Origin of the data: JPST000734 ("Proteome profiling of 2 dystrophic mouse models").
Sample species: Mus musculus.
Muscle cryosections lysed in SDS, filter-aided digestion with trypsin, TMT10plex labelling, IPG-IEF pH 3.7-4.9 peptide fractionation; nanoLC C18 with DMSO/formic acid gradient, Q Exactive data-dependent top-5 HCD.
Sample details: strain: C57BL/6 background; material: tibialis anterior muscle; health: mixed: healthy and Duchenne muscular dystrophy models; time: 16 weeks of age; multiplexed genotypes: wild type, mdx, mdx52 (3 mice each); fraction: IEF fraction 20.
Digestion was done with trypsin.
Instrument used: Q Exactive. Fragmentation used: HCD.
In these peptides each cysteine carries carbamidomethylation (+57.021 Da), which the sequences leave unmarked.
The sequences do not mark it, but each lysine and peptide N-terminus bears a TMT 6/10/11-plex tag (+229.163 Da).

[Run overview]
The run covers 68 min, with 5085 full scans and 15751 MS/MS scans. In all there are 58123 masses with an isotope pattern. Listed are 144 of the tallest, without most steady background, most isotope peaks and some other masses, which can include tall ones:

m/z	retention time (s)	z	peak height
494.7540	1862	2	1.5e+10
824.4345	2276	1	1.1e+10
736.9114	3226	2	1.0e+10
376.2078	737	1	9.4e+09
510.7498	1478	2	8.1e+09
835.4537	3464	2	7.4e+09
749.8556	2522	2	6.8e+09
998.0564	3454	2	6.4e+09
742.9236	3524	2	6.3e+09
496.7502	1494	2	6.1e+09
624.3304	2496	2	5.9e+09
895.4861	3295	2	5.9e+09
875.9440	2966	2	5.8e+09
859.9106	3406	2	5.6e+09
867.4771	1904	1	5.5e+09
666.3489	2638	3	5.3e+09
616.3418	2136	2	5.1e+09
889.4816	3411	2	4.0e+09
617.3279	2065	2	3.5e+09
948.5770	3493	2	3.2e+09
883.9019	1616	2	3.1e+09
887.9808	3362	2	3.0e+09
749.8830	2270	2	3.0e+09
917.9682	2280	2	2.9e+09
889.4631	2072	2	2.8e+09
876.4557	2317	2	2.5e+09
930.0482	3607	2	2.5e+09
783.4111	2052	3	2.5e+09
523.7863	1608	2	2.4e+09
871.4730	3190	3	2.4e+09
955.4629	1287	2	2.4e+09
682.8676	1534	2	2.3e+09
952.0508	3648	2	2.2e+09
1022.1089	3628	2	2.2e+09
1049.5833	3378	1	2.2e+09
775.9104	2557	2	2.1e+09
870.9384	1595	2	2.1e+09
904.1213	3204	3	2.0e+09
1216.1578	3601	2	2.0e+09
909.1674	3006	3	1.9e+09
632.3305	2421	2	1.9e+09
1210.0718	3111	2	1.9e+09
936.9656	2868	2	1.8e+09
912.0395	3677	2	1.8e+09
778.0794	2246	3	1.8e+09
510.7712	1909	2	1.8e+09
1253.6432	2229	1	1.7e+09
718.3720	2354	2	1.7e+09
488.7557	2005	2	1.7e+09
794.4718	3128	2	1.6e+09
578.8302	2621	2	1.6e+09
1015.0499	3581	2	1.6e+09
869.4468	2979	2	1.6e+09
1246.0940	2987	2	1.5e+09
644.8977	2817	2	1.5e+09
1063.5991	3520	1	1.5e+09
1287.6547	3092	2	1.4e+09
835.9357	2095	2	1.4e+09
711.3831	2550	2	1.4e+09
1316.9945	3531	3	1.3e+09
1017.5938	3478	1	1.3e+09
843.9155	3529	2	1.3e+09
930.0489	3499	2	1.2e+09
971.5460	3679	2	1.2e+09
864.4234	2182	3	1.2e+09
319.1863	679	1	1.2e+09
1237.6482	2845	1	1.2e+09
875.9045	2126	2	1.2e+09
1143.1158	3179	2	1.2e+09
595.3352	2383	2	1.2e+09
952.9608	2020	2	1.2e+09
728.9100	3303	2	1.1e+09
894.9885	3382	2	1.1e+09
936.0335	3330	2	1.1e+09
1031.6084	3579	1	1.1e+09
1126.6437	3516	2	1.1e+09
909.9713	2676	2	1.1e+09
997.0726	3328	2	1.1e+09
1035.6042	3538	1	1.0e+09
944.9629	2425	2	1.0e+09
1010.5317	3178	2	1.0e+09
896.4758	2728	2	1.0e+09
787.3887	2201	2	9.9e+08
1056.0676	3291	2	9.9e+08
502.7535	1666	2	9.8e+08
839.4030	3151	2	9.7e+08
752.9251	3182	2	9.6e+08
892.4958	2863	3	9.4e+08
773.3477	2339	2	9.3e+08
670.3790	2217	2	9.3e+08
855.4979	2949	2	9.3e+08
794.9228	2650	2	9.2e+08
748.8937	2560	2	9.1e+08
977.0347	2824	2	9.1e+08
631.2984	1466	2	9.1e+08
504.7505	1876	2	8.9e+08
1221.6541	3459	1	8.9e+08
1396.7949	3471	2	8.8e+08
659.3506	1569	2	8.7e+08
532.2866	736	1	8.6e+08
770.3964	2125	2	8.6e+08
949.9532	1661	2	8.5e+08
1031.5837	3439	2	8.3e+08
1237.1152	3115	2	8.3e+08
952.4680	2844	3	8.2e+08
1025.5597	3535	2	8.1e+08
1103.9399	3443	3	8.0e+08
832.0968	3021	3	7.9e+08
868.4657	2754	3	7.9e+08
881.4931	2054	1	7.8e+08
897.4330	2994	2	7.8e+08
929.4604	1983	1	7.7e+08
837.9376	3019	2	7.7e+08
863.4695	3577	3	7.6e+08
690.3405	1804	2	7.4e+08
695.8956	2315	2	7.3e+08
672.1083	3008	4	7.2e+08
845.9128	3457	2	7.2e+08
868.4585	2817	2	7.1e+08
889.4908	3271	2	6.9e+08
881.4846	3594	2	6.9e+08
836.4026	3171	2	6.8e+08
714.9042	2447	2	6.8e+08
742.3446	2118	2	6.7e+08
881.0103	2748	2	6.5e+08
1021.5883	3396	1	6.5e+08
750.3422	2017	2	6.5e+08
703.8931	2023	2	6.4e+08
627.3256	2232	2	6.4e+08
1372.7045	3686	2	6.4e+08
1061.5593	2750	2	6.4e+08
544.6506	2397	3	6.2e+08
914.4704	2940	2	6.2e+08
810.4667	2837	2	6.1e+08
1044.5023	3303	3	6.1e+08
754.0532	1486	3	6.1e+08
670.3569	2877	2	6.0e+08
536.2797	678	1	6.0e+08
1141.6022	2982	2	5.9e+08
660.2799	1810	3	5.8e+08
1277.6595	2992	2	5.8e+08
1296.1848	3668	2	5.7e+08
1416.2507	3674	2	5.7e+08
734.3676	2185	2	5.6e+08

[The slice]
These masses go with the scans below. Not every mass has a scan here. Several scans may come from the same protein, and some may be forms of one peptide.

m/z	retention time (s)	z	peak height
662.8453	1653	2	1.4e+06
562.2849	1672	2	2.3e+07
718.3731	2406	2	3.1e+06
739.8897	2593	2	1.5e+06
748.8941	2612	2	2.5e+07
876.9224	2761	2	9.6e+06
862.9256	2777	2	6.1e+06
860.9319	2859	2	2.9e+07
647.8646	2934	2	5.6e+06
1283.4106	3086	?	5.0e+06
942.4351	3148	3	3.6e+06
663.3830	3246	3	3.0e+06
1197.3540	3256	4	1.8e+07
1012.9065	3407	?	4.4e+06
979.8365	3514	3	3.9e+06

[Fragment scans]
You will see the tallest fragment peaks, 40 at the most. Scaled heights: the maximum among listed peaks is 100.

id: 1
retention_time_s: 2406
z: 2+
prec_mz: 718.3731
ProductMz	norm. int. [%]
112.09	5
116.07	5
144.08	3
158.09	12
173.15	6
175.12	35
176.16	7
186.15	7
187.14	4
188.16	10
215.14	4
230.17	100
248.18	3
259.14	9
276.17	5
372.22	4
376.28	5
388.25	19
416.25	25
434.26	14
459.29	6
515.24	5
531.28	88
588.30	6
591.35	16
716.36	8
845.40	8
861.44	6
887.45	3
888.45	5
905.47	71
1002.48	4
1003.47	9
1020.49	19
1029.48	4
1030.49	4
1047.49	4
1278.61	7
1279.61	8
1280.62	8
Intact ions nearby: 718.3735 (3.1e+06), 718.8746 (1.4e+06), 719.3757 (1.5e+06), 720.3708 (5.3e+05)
Likeliest peptide: WN[Deamidated]GQETTLTR - firm, 99%
Explained peaks:
intact tag: 230.17
b2: 531.28
y8: 905.47
y1: 175.12
b1: 416.25
a1: 388.25
y9: 1020.49
y5: 591.35
y1-NH3: 158.09
y2-NH3: 259.14
y9-NH3: 1003.47
b5: 845.40
b4: 716.36
b3: 588.30
y2: 276.17
imm(R-NH3): 112.09
y8-NH3: 888.45
int. TL-CO: 187.14
y9-H2O: 1002.48
y3-NH3: 372.22
int. TL: 215.14
b7-H2O iso1: 1030.49
b7: 1047.49
b7-H2O: 1029.48
y8-H2O: 887.45

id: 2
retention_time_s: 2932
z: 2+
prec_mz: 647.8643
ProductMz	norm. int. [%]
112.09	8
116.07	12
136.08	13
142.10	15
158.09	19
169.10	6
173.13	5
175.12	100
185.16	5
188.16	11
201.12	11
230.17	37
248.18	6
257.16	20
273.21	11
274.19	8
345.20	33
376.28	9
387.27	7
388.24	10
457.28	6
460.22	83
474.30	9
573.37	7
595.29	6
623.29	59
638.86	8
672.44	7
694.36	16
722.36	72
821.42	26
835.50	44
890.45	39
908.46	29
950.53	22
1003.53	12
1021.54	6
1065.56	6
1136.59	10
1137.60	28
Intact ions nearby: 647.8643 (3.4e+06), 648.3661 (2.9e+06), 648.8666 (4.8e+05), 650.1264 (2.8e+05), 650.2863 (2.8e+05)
Likeliest peptide: DDYVVSLVR - firm, 99%
Explained peaks:
y1: 175.12
b2: 460.22
b4: 722.36
b3: 623.29
y7: 835.50
b6-H2O: 890.45
intact tag: 230.17
b1: 345.20
b6: 908.46
b5: 821.42
y8: 950.53
y2-NH3: 257.16
y1-NH3: 158.09
a4: 694.36
imm(Y): 136.08
b7-H2O: 1003.53
int. SL: 201.12
y4: 474.30
precursor-H2O^2+: 638.86
y2: 274.19
imm(R-NH3): 112.09
y5: 573.37
y6: 672.44
y3: 387.27
b7: 1021.54
a3: 595.29
y4-NH3: 457.28
int. SL-CO: 173.13

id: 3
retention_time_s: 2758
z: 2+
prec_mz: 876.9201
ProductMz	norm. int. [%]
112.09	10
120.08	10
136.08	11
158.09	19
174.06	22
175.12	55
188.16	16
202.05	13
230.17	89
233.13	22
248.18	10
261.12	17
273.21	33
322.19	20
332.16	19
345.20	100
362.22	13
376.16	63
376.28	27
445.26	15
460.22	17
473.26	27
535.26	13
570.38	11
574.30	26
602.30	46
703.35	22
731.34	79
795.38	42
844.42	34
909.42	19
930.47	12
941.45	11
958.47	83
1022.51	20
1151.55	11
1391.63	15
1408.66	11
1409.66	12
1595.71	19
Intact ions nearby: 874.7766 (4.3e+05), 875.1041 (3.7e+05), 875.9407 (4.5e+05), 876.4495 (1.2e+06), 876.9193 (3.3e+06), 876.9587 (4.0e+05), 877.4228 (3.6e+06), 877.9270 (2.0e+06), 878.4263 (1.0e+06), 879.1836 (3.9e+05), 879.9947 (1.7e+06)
Likeliest peptide: DQEELNPYAAW[Dioxidation]R - good, 90%
Explained peaks:
b1: 345.20
intact tag: 230.17
b6: 958.47
b4: 731.34
y2-NH3: 376.16
y1: 175.12
b3: 602.30
y6: 795.38
b5: 844.42
b2: 473.26
a3: 574.30
int. PY-CO: 233.13
a4: 703.35
y8: 1022.51
y1-NH3: 158.09
y7: 909.42
int. PYA: 332.16
int. PY: 261.12
a2: 445.26
y11-NH3: 1391.63
y4: 535.26
a6: 930.47
y11 iso1: 1409.66
y11: 1408.66
imm(Y): 136.08
y9: 1151.55
b6-NH3: 941.45
imm(R-NH3): 112.09

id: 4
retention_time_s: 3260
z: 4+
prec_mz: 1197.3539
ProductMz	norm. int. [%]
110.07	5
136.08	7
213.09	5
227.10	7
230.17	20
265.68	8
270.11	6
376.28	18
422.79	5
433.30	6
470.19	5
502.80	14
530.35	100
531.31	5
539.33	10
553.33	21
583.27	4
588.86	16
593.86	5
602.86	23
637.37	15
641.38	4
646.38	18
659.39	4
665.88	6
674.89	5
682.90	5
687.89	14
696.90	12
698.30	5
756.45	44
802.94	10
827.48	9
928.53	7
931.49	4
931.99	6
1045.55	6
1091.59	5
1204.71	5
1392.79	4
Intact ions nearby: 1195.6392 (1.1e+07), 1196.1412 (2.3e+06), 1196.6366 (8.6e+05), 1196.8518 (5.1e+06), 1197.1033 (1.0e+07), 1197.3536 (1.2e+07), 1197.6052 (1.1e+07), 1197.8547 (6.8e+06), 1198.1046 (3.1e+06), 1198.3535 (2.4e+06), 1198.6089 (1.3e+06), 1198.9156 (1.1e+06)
Likeliest peptide: GKVTCTVSTPDGAELDVDVVENHDGTFDIYYTAPEPGK isolated at M+2 - good, 85%
Explained peaks:
y3: 530.35
y5: 756.45
b7^2+: 602.86
b6^2+: 553.33
intact tag: 230.17
y1: 376.28
b8^2+: 646.38
b8-H2O^2+: 637.37
b5^2+: 502.80
b9-H2O^2+: 687.89
b9^2+: 696.90
b11^2+: 802.94
y6: 827.48
y3^2+: 265.68
y7: 928.53
int. PE: 227.10
imm(Y): 136.08
y2: 433.30
b14^2+ iso1: 931.99
b16^2+: 1045.55
int. PDG: 270.11
int. PD: 213.09
int. PDGAE: 470.19
b7-H2O^2+: 593.86
imm(H): 110.07
b4^2+: 422.79
b7: 1204.71
y8: 1091.59
y4-H2O: 641.38
y4: 659.39
b14^2+: 931.49
int. PDGAEL: 583.27
b9: 1392.79

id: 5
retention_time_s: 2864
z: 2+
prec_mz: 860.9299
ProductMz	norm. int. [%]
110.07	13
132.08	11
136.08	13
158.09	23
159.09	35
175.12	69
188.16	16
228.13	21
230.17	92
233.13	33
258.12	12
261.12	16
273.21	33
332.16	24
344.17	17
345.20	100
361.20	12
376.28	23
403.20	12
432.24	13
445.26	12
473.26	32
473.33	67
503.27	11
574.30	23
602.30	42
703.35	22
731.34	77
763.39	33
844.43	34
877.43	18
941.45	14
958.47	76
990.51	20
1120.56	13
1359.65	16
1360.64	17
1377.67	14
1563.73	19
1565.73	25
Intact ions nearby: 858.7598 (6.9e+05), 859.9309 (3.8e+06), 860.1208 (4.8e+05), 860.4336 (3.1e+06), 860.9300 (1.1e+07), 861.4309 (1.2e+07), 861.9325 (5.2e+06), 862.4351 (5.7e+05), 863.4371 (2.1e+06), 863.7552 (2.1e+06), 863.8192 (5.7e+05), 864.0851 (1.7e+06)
Compared with scan 3, the neutral mass is about 31.98 Da lighter. Shared peaks include scan 3's b1, b2, b3, b4, b5, b6 and y1. Shifted by that mass: scan 3's y4 to 503.27, y6 to 763.39, y7 to 877.43, y8 to 990.51.
Likeliest peptide: DQEELNPYAAWR - firm, 99%
Explained peaks:
b1: 345.20
intact tag: 230.17
b4: 731.34
b6: 958.47
y1: 175.12
b3: 602.30
imm(W): 159.09
b5: 844.43
y6: 763.39
int. PY-CO: 233.13
b2: 473.26
int. PYA: 332.16
a3: 574.30
y1-NH3: 158.09
a4: 703.35
int. LN: 228.13
y8: 990.51
y7: 877.43
y2-NH3: 344.17
int. PY: 261.12
b6-NH3: 941.45
imm(Y): 136.08
y3: 432.24
int. PYAA: 403.20
y2: 361.20
int. AW: 258.12
a2: 445.26
y4: 503.27

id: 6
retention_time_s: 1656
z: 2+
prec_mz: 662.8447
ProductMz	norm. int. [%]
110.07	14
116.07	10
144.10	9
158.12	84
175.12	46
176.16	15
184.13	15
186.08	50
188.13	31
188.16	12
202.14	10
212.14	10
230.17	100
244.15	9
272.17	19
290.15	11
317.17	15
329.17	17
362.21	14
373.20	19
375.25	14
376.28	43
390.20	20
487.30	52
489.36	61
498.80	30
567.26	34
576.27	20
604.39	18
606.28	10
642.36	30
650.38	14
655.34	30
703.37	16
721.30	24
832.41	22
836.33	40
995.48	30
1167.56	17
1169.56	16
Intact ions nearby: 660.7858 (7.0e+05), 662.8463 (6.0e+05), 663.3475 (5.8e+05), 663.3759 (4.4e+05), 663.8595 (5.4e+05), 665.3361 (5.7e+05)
Likeliest peptide: CSEDDLK - firm, 99%
Explained peaks:
intact tag: 230.17
y2: 489.36
y1: 376.28
b5: 836.33
b4: 721.30
b1: 390.20
y3: 604.39
a1: 362.21
b3: 606.28

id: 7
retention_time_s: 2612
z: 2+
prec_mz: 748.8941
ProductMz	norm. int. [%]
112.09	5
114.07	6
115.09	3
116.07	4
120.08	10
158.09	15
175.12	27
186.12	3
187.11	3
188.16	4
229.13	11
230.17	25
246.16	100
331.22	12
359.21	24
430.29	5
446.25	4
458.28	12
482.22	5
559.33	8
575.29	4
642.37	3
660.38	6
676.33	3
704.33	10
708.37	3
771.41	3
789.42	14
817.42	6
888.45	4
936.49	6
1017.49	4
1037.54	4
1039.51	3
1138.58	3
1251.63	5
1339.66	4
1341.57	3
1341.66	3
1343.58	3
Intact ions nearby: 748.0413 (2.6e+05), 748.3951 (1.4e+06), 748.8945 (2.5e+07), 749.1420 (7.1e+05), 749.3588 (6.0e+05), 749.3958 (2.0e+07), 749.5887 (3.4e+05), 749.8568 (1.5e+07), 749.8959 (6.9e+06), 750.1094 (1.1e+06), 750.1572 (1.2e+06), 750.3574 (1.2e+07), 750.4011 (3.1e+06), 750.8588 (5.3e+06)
Likeliest peptide: EVTTEFTVDAR - firm, 99%
Explained peaks:
y2: 246.16
y1: 175.12
intact tag: 230.17
b1: 359.21
y1-NH3: 158.09
b5: 789.42
b2: 458.28
a1: 331.22
y2-NH3: 229.13
imm(F): 120.08
b3: 559.33
b4: 660.38
b6: 936.49
b9: 1251.63
a2: 430.29
imm(R-NH3): 112.09
b7: 1037.54
y10: 1138.58
b4-H2O: 642.37
y6: 708.37
y9: 1039.51
b5-H2O: 771.41
Another precursor seems to contribute: SEEELAECFR, charge 2, m/z 749.86; its peaks: b2 446.25, y3 482.22, b3 575.29, b4 704.33, b5 817.42, b6 888.45, b7 1017.49

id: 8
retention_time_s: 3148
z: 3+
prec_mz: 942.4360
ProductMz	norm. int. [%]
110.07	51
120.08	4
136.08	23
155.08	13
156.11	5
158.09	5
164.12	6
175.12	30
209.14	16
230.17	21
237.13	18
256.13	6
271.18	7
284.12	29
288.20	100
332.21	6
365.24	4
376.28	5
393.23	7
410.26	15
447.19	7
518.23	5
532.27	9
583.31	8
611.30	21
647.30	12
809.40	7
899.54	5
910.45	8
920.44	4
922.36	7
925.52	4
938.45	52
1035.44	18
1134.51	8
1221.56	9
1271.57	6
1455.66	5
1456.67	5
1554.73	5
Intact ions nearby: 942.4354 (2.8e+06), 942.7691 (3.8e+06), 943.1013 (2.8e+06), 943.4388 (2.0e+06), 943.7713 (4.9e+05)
Likeliest peptide: YW[Dioxidation]PTEPGEYAVHVICDDEDIR - good, 90%
Explained peaks:
y2: 288.20
b5: 938.45
imm(H): 110.07
y1: 175.12
int. EPG: 284.12
imm(Y): 136.08
b2: 611.30
intact tag: 230.17
y8: 1035.44
int. VH: 237.13
int. VH-CO: 209.14
int. PG: 155.08
y5: 647.30
y4: 532.27
b8: 1221.56
a2: 583.31
a5: 910.45
y9: 1134.51
int. PGEY: 447.19
b4: 809.40
y7: 922.36
y2-NH3: 271.18
b1: 393.23
y10: 1271.57
y1-NH3: 158.09
y8^2+: 518.23
b11: 1554.73
b10 iso1: 1456.67
b10: 1455.66
a1: 365.24
b5-H2O: 920.44

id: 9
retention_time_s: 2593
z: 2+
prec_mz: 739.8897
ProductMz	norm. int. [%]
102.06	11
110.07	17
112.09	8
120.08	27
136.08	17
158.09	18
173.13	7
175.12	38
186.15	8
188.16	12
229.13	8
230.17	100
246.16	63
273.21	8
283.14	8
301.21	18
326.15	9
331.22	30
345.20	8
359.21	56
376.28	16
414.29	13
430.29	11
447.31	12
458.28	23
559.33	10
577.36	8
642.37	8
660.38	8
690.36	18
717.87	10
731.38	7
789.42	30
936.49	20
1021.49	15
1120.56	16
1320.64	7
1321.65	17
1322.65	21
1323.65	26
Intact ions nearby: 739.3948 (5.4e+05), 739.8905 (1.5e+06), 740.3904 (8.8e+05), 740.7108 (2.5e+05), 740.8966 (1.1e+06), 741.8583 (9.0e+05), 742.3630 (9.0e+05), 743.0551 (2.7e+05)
Against scan 7, this peptide measures about 18.01 Da lighter. Shared peaks include scan 7's b1, b2, b3, b4, b5, b6, y1 and y2. Moved by the same mass: that scan's y6 to 690.36, y9 to 1021.49, y10 to 1120.56.
Likeliest peptide: EVTTEFTVD[Dehydrated]AR - good, 85%
Explained peaks:
intact tag: 230.17
y2: 246.16
b1: 359.21
y1: 175.12
b5: 789.42
a1: 331.22
imm(F): 120.08
b2: 458.28
b6: 936.49
y6: 690.36
y1-NH3: 158.09
y10: 1120.56
y9: 1021.49
imm(E): 102.06
a2: 430.29
b3: 559.33
y3-NH3: 326.15
imm(R-NH3): 112.09
b4: 660.38
y2-NH3: 229.13
b4-H2O: 642.37
precursor-NH3^2+: 731.38

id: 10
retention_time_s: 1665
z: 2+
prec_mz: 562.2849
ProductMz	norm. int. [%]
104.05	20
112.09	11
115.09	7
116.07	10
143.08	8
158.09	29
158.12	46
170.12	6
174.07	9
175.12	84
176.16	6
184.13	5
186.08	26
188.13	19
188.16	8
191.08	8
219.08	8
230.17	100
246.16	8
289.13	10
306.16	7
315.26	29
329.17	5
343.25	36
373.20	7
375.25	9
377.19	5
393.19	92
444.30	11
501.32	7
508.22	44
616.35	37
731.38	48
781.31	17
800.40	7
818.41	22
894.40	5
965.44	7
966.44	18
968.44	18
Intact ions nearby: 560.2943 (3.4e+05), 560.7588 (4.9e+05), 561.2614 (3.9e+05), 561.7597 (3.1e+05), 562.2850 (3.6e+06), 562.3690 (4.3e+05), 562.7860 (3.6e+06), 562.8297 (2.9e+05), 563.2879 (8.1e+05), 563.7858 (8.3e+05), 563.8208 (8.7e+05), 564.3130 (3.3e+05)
Likeliest peptide: ITGDDSMR - firm, 99%
Explained peaks:
intact tag: 230.17
y3: 393.19
y1: 175.12
b5: 731.38
y4: 508.22
b4: 616.35
b1: 343.25
y1-NH3: 158.09
a1: 315.26
b6: 818.41
imm(M): 104.05
y7: 781.31
b2: 444.30
imm(R-NH3): 112.09
y2-NH3: 289.13
int. SM-CO: 191.08
int. SM: 219.08
b6-H2O: 800.40
y2: 306.16
b3: 501.32

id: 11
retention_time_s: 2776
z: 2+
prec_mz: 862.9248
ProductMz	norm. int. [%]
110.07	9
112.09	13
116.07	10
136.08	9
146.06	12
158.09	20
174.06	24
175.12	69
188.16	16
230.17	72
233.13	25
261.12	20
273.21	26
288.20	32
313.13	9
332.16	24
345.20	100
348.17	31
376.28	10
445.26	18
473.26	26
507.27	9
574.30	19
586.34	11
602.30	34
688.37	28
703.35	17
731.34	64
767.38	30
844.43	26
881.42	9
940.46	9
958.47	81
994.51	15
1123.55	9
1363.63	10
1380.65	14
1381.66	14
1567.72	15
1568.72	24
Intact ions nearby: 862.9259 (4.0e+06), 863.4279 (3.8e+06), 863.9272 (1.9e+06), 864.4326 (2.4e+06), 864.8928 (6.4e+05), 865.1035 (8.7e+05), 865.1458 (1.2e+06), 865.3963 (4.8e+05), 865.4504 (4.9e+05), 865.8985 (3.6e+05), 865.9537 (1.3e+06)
Relative to scan 5, the neutral mass is about 3.99 Da heavier. Recurring here: scan 5's b1, b2, b3, b4, b5, b6 and y1. Shifted by that mass: scan 5's y4 to 507.27, y6 to 767.38, y7 to 881.42, y8 to 994.51.
Likeliest peptide: DQEELNPYAAW[Trp->Kynurenin]R - good, 90%
Explained peaks:
b1: 345.20
b6: 958.47
intact tag: 230.17
y1: 175.12
b4: 731.34
b3: 602.30
y2-NH3: 348.17
y6: 767.38
b5: 844.43
b2: 473.26
int. PY-CO: 233.13
int. PYA: 332.16
int. PY: 261.12
y1-NH3: 158.09
a3: 574.30
a2: 445.26
a4: 703.35
y8: 994.51
y11 iso1: 1381.66
y11: 1380.65
imm(R-NH3): 112.09
y11-NH3: 1363.63
y9: 1123.55
y4: 507.27
imm(Y): 136.08
y7: 881.42
b6-H2O: 940.46

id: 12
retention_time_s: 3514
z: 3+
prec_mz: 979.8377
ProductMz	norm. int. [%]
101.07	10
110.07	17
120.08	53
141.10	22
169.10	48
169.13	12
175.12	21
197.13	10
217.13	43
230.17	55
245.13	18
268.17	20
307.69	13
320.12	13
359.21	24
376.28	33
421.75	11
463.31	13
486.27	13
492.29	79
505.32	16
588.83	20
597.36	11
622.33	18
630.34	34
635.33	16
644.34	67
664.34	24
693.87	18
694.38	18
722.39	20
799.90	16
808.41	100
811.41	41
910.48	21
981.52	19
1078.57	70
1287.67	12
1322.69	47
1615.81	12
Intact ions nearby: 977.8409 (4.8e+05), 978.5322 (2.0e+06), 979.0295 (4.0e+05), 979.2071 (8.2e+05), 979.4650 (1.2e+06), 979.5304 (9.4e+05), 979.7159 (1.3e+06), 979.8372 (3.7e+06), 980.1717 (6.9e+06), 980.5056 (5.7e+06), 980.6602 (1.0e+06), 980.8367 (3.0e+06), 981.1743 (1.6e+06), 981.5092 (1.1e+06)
Likeliest peptide: EVRVEESTQVGGDPFPAVFGDFLGR - firm, 99%
Explained peaks:
b13^2+: 808.41
y4: 492.29
y10: 1078.57
b9^2+: 644.34
intact tag: 230.17
imm(F): 120.08
int. PA: 169.10
y12: 1322.69
int. PF-CO: 217.13
y7: 811.41
b1: 359.21
y6: 664.34
int. PA-CO: 141.10
y1: 175.12
y8: 910.48
int. PAV: 268.17
b11^2+: 722.39
y9: 981.52
b10^2+ iso1: 694.38
b10^2+: 693.87
int. PF: 245.13
b9-H2O^2+: 635.33
b13-NH3^2+: 799.90
b3^2+: 307.69
b6^2+: 486.27
int. FGD: 320.12
b9: 1287.67
b13: 1615.81
b5^2+: 421.75
b3-NH3: 597.36
imm(Q): 101.07

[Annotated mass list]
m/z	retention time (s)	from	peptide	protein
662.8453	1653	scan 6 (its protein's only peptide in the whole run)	CSEDDLK	Rbm28 (rests on one peptide)
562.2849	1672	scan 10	ITGDDSMR	Flnc
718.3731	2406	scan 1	WN[Deamidated]GQETTLTR	Fabp3
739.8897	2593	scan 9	EVTTEFTVD[Dehydrated]AR	Flnc
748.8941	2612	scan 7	EVTTEFTVDAR	Flnc
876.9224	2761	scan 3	DQEELNPYAAW[Dioxidation]R	Timm44
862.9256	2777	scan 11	DQEELNPYAAW[Trp->Kynurenin]R	Timm44
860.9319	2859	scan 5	DQEELNPYAAWR	Timm44
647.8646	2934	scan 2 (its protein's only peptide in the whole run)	DDYVVSLVR	Mrpl39 (rests on one peptide)
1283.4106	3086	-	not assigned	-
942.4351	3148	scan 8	YW[Dioxidation]PTEPGEYAVHVICDDEDIR	Flnc
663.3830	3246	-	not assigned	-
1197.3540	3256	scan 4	GKVTCTVSTPDGAELDVDVVENHDGTFDIYYTAPEPGK isolated at M+2	Flnc
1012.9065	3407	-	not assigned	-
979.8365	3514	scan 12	EVRVEESTQVGGDPFPAVFGDFLGR	Flnc

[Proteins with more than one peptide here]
- Scans 4, 7, 8, 9, 10 and 12: 5 peptides of Filamin-C (Flnc, Q8VHX6). These scans cover residues 631-651, 1269-1279, 1677-1714, 1947-1954 and 2205-2229 of its 2726 residues.